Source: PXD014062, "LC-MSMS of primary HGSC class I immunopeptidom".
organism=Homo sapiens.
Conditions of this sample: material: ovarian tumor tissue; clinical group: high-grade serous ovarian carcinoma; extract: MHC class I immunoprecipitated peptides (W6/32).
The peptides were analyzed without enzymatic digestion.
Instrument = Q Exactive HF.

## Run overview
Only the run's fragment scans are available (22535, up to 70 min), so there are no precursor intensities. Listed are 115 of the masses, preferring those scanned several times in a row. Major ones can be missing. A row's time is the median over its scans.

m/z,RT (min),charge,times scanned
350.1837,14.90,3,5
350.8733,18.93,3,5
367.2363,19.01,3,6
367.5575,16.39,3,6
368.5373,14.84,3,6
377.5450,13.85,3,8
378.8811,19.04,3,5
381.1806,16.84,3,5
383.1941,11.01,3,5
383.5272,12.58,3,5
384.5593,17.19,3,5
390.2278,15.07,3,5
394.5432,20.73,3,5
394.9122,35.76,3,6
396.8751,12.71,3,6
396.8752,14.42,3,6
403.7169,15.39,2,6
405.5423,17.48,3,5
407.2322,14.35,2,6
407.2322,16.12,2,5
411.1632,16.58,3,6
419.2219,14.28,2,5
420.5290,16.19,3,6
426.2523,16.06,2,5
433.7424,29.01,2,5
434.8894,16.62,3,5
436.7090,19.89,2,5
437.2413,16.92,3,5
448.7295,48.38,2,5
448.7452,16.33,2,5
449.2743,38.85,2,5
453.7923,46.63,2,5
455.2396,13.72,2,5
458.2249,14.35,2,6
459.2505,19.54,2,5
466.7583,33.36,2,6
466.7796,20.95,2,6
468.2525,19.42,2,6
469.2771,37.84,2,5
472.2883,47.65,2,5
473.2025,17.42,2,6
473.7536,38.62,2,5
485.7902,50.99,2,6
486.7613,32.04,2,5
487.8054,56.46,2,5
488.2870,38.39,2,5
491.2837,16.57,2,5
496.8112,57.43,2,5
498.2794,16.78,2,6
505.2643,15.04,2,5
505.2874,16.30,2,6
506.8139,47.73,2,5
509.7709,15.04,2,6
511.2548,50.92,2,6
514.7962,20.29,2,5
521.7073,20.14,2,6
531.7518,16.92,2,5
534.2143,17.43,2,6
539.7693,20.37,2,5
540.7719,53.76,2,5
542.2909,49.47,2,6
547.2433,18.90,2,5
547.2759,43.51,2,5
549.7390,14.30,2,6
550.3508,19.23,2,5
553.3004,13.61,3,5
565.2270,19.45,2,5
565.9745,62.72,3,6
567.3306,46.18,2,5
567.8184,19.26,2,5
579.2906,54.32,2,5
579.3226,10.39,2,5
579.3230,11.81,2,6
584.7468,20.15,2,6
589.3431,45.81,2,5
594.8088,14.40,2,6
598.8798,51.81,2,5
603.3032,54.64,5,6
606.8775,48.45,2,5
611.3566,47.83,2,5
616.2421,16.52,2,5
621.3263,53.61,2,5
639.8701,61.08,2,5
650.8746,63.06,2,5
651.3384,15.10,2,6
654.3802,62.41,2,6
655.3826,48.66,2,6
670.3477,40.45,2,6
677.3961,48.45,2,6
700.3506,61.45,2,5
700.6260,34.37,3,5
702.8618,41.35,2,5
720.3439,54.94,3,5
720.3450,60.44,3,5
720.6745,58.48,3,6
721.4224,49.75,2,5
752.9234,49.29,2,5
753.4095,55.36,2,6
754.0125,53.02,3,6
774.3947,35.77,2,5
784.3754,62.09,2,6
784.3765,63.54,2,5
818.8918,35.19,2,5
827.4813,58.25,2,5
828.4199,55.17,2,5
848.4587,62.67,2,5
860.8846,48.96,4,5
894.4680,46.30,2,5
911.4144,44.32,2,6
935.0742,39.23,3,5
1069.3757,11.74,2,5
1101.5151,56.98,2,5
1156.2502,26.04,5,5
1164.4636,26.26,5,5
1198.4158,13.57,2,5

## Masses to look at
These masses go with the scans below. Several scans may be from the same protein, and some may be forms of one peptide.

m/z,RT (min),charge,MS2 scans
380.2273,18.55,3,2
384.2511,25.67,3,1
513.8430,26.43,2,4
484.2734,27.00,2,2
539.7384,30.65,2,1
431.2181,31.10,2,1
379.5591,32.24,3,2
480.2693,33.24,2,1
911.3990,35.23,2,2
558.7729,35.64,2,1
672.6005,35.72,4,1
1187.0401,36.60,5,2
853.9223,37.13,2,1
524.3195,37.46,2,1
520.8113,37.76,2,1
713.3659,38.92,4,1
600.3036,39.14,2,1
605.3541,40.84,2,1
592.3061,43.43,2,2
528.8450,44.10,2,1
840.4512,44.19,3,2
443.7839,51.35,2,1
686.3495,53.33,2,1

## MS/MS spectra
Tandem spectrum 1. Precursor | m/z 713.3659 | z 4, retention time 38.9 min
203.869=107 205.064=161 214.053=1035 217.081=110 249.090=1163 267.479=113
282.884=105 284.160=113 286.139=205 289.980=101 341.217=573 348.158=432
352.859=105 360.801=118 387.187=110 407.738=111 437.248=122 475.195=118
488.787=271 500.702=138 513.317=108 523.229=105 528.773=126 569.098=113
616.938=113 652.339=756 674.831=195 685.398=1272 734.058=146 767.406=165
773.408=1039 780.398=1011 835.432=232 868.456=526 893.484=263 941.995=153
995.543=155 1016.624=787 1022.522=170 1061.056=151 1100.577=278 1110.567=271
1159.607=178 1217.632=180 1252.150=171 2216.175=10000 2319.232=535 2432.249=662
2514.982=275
Sequence: TM[+15.9949]VADTPENLRLKQQSELQSQVRY
Estimated probability: 90%
Assigned peaks: 2216.175 y18; 249.090 b2; 780.398 y6; 652.339 y5; 2432.249 y20; 348.158 b3; 893.484 y7; 286.139 int(VAD); 674.831 y11-17^2; 1252.150 y21^2; 1022.522 y8; 995.543 y16^2; 437.248 y3; 284.160 b3-64; 387.187 int(VADT); 217.081 int(DT)

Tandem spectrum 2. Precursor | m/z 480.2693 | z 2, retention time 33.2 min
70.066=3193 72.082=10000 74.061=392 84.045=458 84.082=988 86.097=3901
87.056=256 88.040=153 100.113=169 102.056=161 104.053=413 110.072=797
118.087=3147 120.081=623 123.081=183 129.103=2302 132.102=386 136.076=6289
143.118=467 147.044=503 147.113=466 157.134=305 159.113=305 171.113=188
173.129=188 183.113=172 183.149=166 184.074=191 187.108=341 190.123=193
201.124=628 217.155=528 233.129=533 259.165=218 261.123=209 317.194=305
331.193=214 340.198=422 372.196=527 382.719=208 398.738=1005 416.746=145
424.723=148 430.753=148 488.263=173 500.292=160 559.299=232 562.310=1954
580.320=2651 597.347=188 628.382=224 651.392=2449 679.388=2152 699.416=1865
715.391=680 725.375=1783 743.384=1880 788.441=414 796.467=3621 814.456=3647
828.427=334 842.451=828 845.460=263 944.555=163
Sequence: YPARAPSVV
Estimated probability: 99%
Assigned peaks: 72.082 immonium V; 136.076 immonium Y; 814.456 a8; 796.467 y8; 70.066 immonium P; 118.087 y1; 580.320 int(PARAPS); 743.384 b7; 699.416 y7; 725.375 b7-18; 398.738 y8^2; 842.451 b8; 715.391 a7; 233.129 a2; 217.155 y2; 372.196 b7^2; 187.108 int(SV); 159.113 int(SV-28); 559.299 b5; 628.382 y6; 261.123 b2; 488.263 b4

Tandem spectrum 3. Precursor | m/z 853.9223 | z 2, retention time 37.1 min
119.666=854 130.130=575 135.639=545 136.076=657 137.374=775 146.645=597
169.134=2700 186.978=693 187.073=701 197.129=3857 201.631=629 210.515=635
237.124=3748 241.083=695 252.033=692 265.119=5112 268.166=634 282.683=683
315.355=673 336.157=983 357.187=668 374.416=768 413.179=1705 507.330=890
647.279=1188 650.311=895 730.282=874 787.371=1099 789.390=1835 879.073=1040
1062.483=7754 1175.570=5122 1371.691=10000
Sequence: TYAPVISAEKAYHEQ
Estimated probability: 90%
Assigned peaks: 1371.691 y12; 1062.483 y9; 1175.570 y10; 265.119 b2; 197.129 int(PV); 237.124 a2; 169.134 int(PV-28); 413.179 y3; 647.279 y5; 336.157 b3; 136.076 immonium Y; 268.166 int(APV)

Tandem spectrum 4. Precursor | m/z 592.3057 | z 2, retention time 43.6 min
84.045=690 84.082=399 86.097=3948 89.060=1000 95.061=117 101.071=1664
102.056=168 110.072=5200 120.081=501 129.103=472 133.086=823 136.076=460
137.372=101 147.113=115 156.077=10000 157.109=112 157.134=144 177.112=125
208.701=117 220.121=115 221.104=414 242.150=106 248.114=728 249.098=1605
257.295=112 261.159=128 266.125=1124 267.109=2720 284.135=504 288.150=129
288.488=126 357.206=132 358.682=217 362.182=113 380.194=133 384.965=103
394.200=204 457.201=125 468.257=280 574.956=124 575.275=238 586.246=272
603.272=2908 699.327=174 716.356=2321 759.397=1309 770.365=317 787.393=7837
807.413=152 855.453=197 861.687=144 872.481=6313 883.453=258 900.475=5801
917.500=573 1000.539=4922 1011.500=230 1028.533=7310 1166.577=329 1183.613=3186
Sequence: RMWEIAIQH
Estimated probability: 99%
Assigned peaks: 156.077 y1; 787.393 b6; 1028.533 b8; 872.481 a7; 900.475 b7; 110.072 immonium H; 1000.539 a8; 86.097 immonium L/I; 1183.613 prec; 603.272 b4; 267.109 y2-17; 716.356 b5; 101.071 immonium Q; 759.397 a6; 266.125 y2-18; 84.045 immonium E-18; 284.135 y2; 770.365 b6-17; 468.257 y4; 586.246 b4-17; 883.453 b7-17; 575.275 a4; 1011.500 b8-17; 358.682 b5^2; 394.200 b6^2; 699.327 b5-17; 102.056 immonium E; 380.194 y3-17; 288.150 b2; 457.201 b3-17; 242.150 int(IQ)

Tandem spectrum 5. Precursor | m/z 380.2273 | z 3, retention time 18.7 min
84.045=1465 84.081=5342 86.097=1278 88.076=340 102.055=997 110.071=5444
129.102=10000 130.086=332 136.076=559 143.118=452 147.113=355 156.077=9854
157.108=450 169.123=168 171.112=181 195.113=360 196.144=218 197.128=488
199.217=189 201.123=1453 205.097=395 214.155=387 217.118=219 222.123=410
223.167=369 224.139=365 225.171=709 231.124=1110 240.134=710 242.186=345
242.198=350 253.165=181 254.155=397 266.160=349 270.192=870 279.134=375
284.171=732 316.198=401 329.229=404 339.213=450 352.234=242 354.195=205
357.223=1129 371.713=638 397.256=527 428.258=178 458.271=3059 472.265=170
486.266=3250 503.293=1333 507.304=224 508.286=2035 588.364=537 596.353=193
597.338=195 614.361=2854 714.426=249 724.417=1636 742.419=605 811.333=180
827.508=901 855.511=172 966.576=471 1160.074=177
Sequence: RLSEKQLKH
Estimated probability: 99%
Assigned peaks: 156.077 y1; 110.071 immonium H; 84.081 immonium K-17; 486.266 b4; 458.271 a4; 614.361 b5; 508.286 y4-17; 84.045 immonium E-18; 201.123 int(LS); 86.097 immonium L/I; 357.223 b3; 102.055 immonium E; 827.508 a7; 270.192 b2; 284.171 y2; 371.713 b6^2; 742.419 b6; 397.256 y3; 966.576 b8-17; 339.213 b3-18; 329.229 a3; 242.198 a2; 266.160 y2-18; 242.186 int(LK); 714.426 a6; 507.304 y4-18; 597.338 b5-17; 596.353 b5-18; 253.165 b2-17; 428.258 b7^2; 855.511 b7

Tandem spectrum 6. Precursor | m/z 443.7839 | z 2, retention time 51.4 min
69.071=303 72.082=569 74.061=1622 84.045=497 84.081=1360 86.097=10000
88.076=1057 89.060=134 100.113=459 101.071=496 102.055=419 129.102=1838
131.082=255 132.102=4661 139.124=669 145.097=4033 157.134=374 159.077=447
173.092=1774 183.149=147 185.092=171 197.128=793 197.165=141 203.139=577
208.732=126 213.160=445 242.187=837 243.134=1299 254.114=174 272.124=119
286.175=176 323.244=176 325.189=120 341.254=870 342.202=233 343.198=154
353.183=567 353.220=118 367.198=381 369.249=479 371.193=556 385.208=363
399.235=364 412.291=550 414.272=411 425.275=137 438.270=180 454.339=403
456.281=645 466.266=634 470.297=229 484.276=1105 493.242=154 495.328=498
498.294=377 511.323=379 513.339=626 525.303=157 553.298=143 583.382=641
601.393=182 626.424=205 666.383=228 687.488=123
Sequence: TALKVLEI
Estimated probability: 90%
Assigned peaks: 86.097 immonium L/I; 132.102 y1; 145.097 a2; 173.092 b2; 74.061 a1; 84.081 immonium K-17; 243.134 y2-18; 341.254 int(LKV); 242.187 int(LK); 583.382 y5-18; 513.339 b5; 72.082 immonium V; 412.291 int(ALKV); 495.328 b5-18; 84.045 immonium E-18; 213.160 int(VL); 102.055 immonium E; 414.272 b4; 454.339 int(LKVL); 342.202 int(VLE); 470.297 int(KVLE); 626.424 b6; 601.393 y5; 286.175 b3

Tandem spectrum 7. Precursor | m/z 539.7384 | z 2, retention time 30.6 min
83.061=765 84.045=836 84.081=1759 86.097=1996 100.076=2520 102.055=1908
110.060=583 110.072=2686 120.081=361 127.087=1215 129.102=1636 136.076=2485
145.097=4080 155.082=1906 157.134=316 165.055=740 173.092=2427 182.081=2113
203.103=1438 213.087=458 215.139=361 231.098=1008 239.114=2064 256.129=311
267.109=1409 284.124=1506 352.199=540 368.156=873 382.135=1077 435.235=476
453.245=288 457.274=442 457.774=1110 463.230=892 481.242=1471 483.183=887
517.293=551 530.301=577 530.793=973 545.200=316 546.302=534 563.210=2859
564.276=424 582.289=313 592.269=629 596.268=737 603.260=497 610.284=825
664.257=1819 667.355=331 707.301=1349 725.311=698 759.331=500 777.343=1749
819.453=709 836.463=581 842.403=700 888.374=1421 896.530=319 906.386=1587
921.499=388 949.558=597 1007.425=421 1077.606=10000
Sequence: ATELTHEDY
Estimated probability: 99%
Assigned peaks: 145.097 a2; 563.210 y4; 110.072 immonium H; 136.076 immonium Y; 173.092 b2; 182.081 y1; 86.097 immonium L/I; 102.055 immonium E; 155.082 b2-18; 664.257 y5; 777.343 y6; 906.386 y7; 284.124 b3-18; 481.242 int(ELTH); 888.374 y7-18; 382.135 int(HED); 483.183 int(THED); 368.156 int(THE); 84.045 immonium E-18; 352.199 int(LTH); 759.331 y6-18; 1007.425 y8; 545.200 y4-18

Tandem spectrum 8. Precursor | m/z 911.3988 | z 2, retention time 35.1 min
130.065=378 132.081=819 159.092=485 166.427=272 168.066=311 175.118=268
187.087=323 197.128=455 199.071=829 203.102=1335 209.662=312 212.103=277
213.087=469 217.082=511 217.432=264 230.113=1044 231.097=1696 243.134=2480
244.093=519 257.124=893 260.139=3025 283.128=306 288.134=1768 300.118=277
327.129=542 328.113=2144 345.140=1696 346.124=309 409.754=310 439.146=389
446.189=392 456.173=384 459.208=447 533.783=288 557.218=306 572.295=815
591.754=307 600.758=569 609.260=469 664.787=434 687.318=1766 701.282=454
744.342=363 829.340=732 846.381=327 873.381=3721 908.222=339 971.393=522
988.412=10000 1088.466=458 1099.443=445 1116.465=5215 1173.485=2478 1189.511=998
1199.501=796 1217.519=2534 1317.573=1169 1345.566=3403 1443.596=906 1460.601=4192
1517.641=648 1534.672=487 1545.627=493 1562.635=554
Sequence: TWQRDGEDQTQDTEL
Estimated probability: 99%
Assigned peaks: 988.412 b8; 1116.465 b9; 1460.601 b12; 873.381 b7; 1345.566 b11; 260.139 a2; 1217.519 b10; 243.134 y2-18; 328.113 int(DTE-18); 288.134 b2; 687.318 b5; 231.097 int(TE); 345.140 int(DQT); 203.102 int(TE-28); 1317.573 a11; 230.113 int(QT); 1443.596 b12-17; 199.071 int(DT-18); 572.295 b4; 1199.501 b10-18; 1517.641 y13-17; 600.758 b10-17^2; 327.129 int(DQT-18); 971.393 b8-17; 244.093 int(DQ); 217.082 int(DT); 1534.672 y13; 159.092 immonium W; 609.260 b10^2; 213.087 int(TE-18); 459.208 y4-18; 1099.443 b9-17; 664.787 b11-17^2; 446.189 int(TQDT); 744.342 b6; 346.124 int(DTE); 212.103 int(QT-18)

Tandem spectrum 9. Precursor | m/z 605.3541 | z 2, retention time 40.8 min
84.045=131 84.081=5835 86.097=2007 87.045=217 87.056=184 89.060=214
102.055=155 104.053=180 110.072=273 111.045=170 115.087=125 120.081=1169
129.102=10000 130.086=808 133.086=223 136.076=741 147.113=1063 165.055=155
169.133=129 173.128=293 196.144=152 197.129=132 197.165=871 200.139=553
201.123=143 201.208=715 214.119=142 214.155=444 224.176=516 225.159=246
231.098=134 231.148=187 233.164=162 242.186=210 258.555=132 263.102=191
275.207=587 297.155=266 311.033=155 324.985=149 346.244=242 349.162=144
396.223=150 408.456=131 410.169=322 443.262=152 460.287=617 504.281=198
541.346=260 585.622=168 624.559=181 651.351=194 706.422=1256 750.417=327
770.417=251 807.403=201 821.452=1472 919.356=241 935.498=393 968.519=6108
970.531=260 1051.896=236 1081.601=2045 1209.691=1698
Sequence: KLFDFVNAKK
Estimated probability: 99%
Assigned peaks: 129.102 y1-18; 968.519 y8; 84.081 immonium K-17; 1081.601 y9; 86.097 immonium L/I; 1209.691 prec; 821.452 y7; 706.422 y6; 120.081 immonium F; 147.113 y1; 130.086 y1-17; 460.287 y4; 275.207 y2; 200.139 int(AK); 224.176 b2-18; 935.498 b8; 750.417 b6; 410.169 int(FDF); 225.159 b2-17; 346.244 y3; 242.186 b2; 504.281 b4; 651.351 b5; 263.102 int(FD); 87.056 immonium N; 443.262 y4-17; 214.119 int(VN)

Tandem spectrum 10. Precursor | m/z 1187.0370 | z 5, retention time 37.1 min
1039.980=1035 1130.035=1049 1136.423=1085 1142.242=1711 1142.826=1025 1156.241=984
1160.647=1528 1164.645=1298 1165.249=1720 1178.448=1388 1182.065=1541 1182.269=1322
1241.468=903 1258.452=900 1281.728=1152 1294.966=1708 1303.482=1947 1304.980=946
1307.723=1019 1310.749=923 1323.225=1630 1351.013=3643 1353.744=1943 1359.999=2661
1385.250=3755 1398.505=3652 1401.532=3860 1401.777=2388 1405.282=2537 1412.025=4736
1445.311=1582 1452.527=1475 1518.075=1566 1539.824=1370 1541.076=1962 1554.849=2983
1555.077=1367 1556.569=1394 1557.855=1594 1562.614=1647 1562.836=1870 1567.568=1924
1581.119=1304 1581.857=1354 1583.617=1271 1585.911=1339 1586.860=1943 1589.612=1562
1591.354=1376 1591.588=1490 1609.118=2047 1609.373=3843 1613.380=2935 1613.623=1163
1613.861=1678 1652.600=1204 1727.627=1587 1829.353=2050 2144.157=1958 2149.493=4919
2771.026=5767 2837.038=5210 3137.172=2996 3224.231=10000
Sequence: no confident match

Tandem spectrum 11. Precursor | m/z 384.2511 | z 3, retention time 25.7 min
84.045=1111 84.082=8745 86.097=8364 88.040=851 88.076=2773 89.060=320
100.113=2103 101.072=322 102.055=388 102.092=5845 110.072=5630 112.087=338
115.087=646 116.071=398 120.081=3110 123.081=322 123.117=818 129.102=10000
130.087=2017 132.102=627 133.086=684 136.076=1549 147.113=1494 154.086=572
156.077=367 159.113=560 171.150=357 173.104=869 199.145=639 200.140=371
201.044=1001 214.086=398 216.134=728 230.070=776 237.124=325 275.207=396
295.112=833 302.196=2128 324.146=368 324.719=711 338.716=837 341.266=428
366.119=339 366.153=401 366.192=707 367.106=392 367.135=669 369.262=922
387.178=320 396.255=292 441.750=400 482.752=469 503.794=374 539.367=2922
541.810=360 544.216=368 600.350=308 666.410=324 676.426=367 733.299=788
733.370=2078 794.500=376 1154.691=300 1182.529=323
Sequence: RVLIGHISKK
Estimated probability: 98%
Assigned peaks: 129.102 y1-18; 84.082 immonium K-17; 86.097 immonium L/I; 110.072 immonium H; 120.081 b2-17^2; 539.367 b5; 130.087 y1-17; 147.113 y1; 369.262 b3; 338.716 b6^2; 341.266 a3; 275.207 y2; 676.426 b6; 112.087 immonium R-17

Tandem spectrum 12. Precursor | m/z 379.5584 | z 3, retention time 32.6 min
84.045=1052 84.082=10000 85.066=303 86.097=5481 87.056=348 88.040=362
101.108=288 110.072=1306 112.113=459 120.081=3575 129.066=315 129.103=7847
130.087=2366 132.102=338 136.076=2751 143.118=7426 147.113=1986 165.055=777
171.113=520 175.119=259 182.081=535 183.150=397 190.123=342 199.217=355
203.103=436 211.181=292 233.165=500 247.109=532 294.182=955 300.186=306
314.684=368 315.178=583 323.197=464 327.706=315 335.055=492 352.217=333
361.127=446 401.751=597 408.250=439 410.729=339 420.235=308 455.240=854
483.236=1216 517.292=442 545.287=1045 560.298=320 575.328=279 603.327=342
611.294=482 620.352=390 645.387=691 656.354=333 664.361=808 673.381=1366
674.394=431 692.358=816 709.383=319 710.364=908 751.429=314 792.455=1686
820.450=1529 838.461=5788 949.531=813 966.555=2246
Sequence: GIKSGRMIFK
Estimated probability: 99%
Assigned peaks: 84.082 immonium K-17; 129.103 y1-18; 143.118 a2; 838.461 y7; 86.097 immonium L/I; 120.081 immonium F; 130.087 y1-17; 966.555 y8; 147.113 y1; 820.450 y7-18; 294.182 y2; 949.531 y8-17; 171.113 b2; 410.729 y7-18^2; 751.429 y6; 300.186 b6^2; 101.108 immonium K

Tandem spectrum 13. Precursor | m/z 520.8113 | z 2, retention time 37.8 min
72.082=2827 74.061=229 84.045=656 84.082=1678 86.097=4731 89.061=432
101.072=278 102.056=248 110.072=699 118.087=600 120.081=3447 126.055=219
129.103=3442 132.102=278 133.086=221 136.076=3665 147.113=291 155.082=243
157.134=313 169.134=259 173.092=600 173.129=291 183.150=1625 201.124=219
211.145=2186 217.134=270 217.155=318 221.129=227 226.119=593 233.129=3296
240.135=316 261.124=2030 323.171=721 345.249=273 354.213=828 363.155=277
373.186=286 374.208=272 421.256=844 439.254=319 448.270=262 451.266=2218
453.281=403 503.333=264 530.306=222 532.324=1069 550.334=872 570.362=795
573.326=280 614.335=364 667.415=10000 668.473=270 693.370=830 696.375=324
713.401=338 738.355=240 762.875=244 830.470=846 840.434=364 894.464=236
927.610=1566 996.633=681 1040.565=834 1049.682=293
Sequence: LPYPPQKVV
Estimated probability: 99%
Assigned peaks: 667.415 y6; 86.097 immonium L/I; 136.076 immonium Y; 233.129 int(PY-28); 72.082 immonium V; 451.266 int(PPQK); 211.145 b2; 261.124 int(PY); 84.082 immonium K-17; 183.150 a2; 550.334 int(PPQKV); 354.213 int(PQK); 570.362 y5; 323.171 int(PPQ); 84.045 immonium Q-17; 118.087 y1; 226.119 int(PQ); 453.281 int(PQKV); 696.375 b6; 217.155 y2; 101.072 immonium Q; 345.249 y3; 374.208 b3

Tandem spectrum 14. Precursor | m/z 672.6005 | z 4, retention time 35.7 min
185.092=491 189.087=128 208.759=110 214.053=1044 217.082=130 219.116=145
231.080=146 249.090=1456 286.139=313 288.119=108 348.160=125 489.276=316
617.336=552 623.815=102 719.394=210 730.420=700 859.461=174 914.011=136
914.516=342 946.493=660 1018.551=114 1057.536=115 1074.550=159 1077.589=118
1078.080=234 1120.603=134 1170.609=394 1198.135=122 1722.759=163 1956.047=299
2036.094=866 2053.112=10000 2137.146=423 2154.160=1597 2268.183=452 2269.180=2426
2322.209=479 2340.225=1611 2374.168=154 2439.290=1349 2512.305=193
Relative to scan 1, the neutral mass is about 163.06 Da lighter. Recurring here: scan 1's b2 and b3. Moved by the same mass, divided by the ion's charge: scan 1's y5 to 489.276 (y4 here), y6 to 617.336 (y5 here), y7 to 730.420 (y6 here), y8 to 859.461 (y7 here), y16^2 to 914.011 (y15^2 here).
Sequence: TM[+15.9949]VADTPENLRLKQQSELQSQVR
Estimated probability: 99%
Assigned peaks: 2053.112 y17; 2269.180 y19; 2340.225 y20; 2154.160 y18; 249.090 b2; 2439.290 y21; 2036.094 y17-17; 730.420 y6; 946.493 y8; 617.336 y5; 185.092 b2-64; 2322.209 y20-18; 2137.146 y18-17; 1170.609 y20^2; 489.276 y4; 286.139 int(VAD); 1956.047 y16; 859.461 y7; 1074.550 y9; 231.080 b2-18; 914.011 y15^2; 217.082 int(DT); 189.087 int(DT-28); 348.160 b3; 1077.589 y18^2; 1018.551 y17-17^2; 288.119 int(ADT)

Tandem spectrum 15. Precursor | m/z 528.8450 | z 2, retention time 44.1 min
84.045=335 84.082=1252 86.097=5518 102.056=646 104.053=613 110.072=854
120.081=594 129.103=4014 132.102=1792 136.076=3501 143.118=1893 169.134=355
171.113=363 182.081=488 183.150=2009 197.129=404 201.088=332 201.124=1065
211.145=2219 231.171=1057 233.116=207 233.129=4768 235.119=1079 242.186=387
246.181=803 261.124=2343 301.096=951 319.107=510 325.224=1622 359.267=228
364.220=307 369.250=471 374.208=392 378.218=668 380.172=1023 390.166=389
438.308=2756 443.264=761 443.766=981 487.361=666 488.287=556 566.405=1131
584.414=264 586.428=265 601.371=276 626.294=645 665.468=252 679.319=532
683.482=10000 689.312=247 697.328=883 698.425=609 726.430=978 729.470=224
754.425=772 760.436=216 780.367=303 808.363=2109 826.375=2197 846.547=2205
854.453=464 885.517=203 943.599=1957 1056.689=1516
Sequence: LPYPVKIKV
Estimated probability: 99%
Assigned peaks: 683.482 y6; 86.097 immonium L/I; 136.076 immonium Y; 438.308 int(PVKI); 211.145 b2; 846.547 y7; 183.150 a2; 943.599 y8; 325.224 int(PVK); 1056.689 prec; 84.082 immonium K-17; 566.405 int(PVKIK); 246.181 y2; 487.361 y4; 698.425 b6; 488.287 int(YPVK); 374.208 b3; 586.428 y5; 359.267 y3

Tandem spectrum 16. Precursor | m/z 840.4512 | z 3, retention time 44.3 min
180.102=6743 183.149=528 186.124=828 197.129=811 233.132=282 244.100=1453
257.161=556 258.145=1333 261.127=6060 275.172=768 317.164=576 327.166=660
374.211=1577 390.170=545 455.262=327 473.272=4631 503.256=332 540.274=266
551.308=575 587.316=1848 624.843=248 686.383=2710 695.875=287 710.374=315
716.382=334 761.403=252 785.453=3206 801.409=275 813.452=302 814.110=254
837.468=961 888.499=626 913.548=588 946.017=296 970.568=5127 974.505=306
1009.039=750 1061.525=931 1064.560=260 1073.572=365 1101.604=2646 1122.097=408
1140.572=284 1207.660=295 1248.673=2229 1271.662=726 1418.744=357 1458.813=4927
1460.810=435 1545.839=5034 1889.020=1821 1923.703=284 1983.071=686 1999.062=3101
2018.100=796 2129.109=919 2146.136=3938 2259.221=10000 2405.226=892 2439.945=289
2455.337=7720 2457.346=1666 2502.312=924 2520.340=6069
Sequence: no reliable match

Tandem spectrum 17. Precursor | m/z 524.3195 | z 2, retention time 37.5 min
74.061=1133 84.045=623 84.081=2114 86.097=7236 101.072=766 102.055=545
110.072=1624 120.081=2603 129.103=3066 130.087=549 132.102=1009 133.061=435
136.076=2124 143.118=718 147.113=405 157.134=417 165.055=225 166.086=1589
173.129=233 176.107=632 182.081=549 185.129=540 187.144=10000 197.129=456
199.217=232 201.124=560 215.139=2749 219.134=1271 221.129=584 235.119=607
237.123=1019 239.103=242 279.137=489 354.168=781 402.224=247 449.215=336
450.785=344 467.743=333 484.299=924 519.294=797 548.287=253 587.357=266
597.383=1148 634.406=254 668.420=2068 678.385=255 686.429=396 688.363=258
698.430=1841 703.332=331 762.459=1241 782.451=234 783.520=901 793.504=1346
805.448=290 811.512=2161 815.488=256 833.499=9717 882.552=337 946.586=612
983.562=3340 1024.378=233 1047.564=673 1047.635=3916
Sequence: TLAQRKIAF
Estimated probability: 99%
Assigned peaks: 187.144 a2; 833.499 y7; 86.097 immonium L/I; 1047.635 prec; 215.139 b2; 120.081 immonium F; 811.512 b7; 84.081 immonium K-17; 698.430 b6; 166.086 y1; 793.504 b7-18; 762.459 y6; 74.061 a1; 237.123 y2; 484.299 int(AQRK); 783.520 a7; 101.072 immonium Q; 84.045 immonium Q-17; 946.586 y8; 185.129 int(LA); 197.129 b2-18; 157.134 int(LA-28); 882.552 b8; 634.406 y5

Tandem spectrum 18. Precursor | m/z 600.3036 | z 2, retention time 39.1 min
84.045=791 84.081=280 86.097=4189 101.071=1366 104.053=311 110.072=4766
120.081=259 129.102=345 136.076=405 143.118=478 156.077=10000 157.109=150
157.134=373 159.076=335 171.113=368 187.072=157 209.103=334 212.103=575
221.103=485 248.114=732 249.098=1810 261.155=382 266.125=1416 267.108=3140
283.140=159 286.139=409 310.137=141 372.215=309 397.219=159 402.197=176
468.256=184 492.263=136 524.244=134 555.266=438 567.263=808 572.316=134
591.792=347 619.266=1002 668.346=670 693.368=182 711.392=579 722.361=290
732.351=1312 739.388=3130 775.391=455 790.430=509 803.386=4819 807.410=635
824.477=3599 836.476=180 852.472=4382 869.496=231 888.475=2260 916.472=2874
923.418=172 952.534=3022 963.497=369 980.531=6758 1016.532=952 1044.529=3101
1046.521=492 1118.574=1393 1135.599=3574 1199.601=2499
Compared with scan 4, this peptide measures about 16.00 Da heavier. Recurring here: that scan's y1 and y4. Moved by the same mass, divided by the ion's charge: scan 4's b4 to 619.266, b5 to 732.351, b6 to 803.386, b6^2 to 402.197, b7 to 916.472.
Sequence: RM[+15.9949]WEIAIQH
Estimated probability: 98%
Assigned peaks: 156.077 y1; 980.531 b8-64; 803.386 b6; 110.072 immonium H; 852.472 b7-64; 86.097 immonium L/I; 267.108 y2-17; 739.388 b6-64; 1044.529 b8; 916.472 b7; 1199.601 prec; 888.475 a7; 266.125 y2-18; 101.071 immonium Q; 732.351 b5; 619.266 b4; 1016.532 a8; 84.045 immonium E-18; 775.391 a6; 555.266 b4-64; 591.792 prec-17^2; 104.053 immonium M; 468.256 y4; 402.197 b6^2; 397.219 y3; 310.137 b4^2

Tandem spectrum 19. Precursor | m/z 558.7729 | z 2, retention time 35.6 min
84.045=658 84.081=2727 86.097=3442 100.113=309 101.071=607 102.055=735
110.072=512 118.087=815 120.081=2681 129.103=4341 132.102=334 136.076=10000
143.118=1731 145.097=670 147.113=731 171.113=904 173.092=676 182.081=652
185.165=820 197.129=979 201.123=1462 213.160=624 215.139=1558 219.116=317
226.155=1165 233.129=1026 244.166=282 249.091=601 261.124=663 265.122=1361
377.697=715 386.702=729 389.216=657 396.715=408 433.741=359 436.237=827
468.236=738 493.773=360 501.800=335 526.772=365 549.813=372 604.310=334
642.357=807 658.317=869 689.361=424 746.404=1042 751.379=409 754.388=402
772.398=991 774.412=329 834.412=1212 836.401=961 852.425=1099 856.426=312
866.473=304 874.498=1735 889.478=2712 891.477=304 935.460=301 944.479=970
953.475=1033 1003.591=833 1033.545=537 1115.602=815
Sequence: YPKQSFTM[+15.9949]V
Estimated probability: 99%
Assigned peaks: 136.076 immonium Y; 84.081 immonium K-17; 889.478 y8-64; 120.081 immonium F; 201.123 y2-64; 265.122 y2; 834.412 b7-18; 852.425 b7; 953.475 y8; 233.129 a2; 118.087 y1; 468.236 y8-18^2; 261.124 b2; 84.045 immonium Q-17; 389.216 b3; 101.071 immonium Q; 689.361 int(PKQSFT); 751.379 b6; 526.772 prec-64^2; 604.310 b5; 856.426 y7; 935.460 y8-18

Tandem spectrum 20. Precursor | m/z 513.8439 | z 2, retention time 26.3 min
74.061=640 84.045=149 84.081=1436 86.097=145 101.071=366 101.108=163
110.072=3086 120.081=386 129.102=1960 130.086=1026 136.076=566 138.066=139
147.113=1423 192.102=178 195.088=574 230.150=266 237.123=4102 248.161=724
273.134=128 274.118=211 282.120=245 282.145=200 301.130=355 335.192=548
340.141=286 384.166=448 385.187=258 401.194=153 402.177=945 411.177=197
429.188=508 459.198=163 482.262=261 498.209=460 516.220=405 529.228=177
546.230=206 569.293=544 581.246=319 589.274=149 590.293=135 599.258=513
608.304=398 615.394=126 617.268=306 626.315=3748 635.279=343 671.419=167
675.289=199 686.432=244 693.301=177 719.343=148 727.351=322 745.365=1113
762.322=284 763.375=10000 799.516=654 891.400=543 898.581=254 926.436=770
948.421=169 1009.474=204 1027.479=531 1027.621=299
Sequence: KVLALQARK
Estimated probability: 90%
Assigned peaks: 129.102 y1-18; 84.081 immonium K-17; 147.113 y1; 130.086 y1-17; 799.516 y7; 101.071 immonium Q; 898.581 y8; 686.432 y6; 101.108 a1; 84.045 immonium Q-17; 86.097 immonium L/I; 615.394 y5
Likely co-fragmented peptide: TYHGSFSTK (2+), giving 248.161 y2; 335.192 y3; 402.177 b3; 459.198 b4; 482.262 y4; 546.230 b5; 569.293 y5; 626.315 y6; 693.301 b6; 763.375 y7; 926.436 y8

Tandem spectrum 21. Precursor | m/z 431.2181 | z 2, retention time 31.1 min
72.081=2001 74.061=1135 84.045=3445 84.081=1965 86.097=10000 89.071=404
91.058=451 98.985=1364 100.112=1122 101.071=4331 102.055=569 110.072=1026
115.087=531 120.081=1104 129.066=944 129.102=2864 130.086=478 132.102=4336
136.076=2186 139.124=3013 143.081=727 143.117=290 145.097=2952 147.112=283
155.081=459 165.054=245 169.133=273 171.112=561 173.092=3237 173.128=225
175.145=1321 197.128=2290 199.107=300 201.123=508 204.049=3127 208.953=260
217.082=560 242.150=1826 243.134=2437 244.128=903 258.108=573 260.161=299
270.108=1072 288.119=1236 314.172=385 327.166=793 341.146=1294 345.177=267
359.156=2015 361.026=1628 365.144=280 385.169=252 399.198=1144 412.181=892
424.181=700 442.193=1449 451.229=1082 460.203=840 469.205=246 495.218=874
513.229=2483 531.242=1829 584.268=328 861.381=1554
Sequence: TAADTAAQI
Estimated probability: 99%
Assigned peaks: 86.097 immonium L/I; 132.102 y1; 101.071 immonium Q; 84.045 immonium Q-17; 173.092 b2; 145.097 a2; 513.229 b6-18; 243.134 y2-17; 359.156 b4; 531.242 b6; 242.150 y2-18; 442.193 b5-18; 341.146 b4-18; 288.119 int(ADT); 74.061 a1; 270.108 int(ADT-18); 244.128 b3; 460.203 b5; 143.081 int(AA); 258.108 int(AAD); 217.082 int(DT); 115.087 int(AA-28); 155.081 b2-18; 314.172 y3-17; 584.268 b7-18; 260.161 y2

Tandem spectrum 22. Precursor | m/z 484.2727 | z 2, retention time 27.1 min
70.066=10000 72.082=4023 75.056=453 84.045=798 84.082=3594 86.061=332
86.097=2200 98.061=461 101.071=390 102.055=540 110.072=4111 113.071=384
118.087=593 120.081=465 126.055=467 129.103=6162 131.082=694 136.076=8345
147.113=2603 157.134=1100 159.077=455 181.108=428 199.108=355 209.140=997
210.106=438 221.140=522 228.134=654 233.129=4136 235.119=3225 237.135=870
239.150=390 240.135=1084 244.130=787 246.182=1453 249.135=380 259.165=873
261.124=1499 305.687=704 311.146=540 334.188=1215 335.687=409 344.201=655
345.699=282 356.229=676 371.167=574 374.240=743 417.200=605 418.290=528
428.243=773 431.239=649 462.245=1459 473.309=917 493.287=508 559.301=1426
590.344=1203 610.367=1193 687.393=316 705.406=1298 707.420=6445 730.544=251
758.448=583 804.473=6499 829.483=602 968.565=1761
Sequence: YPPHVQKV
Estimated probability: 99%
Assigned peaks: 70.066 immonium P; 136.076 immonium Y; 804.473 y7; 707.420 y6; 233.129 a2; 110.072 immonium H; 72.082 immonium V; 84.082 immonium K-17; 235.119 int(PH); 261.124 b2; 462.245 int(PHVQ); 246.182 y2; 559.301 int(PPHVQ); 334.188 int(PHV); 590.344 int(PHVQK); 610.367 y5; 209.140 int(HV-28); 473.309 y4; 237.135 int(HV); 84.045 immonium Q-17; 374.240 y3; 305.687 y5^2; 356.229 y3-18; 228.134 int(VQ); 431.239 int(PPHV); 118.087 y1; 493.287 int(HVQK); 101.071 immonium Q; 687.393 int(PPHVQK); 345.699 y6-17^2

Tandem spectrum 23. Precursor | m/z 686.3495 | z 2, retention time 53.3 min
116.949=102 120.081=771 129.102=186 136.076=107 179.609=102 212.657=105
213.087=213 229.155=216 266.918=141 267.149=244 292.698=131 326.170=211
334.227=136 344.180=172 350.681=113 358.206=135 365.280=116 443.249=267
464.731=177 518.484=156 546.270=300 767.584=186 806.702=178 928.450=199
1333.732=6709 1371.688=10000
Sequence: none found

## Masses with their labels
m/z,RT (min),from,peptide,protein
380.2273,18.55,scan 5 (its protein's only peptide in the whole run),RLSEKQLKH,SPDL1 (rests on one peptide)
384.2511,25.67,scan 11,RVLIGHISKK,GTF3C4
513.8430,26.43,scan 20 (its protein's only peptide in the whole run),KVLALQARK,SRPK1 (rests on one peptide)
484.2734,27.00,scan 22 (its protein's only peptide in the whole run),YPPHVQKV,SENP6 (rests on one peptide)
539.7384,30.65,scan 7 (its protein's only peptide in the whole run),ATELTHEDY,PSMC3 (rests on one peptide)
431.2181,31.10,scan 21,TAADTAAQI,HLA-B (or a close relative)
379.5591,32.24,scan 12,GIKSGRMIFK,CSTF3
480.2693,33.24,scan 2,YPARAPSVV,SVIL
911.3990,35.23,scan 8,TWQRDGEDQTQDTEL,HLA-B (or a close relative)
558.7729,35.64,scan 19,YPKQSFTM[+15.9949]V,LASP1
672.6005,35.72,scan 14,TM[+15.9949]VADTPENLRLKQQSELQSQVR,LASP1
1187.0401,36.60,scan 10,not assigned,-
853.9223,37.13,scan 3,TYAPVISAEKAYHEQ,TUBA1B (or a close relative)
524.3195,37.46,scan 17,TLAQRKIAF,SVIL
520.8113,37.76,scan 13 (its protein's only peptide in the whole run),LPYPPQKVV,CRACD (rests on one peptide)
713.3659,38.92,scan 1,TM[+15.9949]VADTPENLRLKQQSELQSQVRY,LASP1
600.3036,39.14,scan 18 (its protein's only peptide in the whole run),RM[+15.9949]WEIAIQH,PRKD1 (rests on one peptide)
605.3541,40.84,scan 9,KLFDFVNAKK,SSRP1
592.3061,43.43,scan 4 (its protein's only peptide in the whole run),RMWEIAIQH,PRKD1 (rests on one peptide)
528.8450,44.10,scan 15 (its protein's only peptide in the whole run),LPYPVKIKV,HACD3 (rests on one peptide)
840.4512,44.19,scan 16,not assigned,-
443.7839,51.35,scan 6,TALKVLEI,HERC4
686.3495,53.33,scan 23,not assigned,-

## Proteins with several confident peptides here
- Scans 1, 14 and 19: 3 peptides of LIM and SH3 domain protein 1 (LASP1, Q14847). These scans cover residues 57-86 of its 261 residues.
- Scans 2 and 17: 2 peptides of Supervillin (SVIL, O95425). These scans cover residues 1612-1620 and 2020-2028 of its 2214 residues.
- Scans 8 and 21: 2 peptides of HLA class I histocompatibility antigen, B alpha chain (HLA-B, P01889). These scans cover residues 158-166 and 240-254 of its 362 residues. Each could also come from a close relative.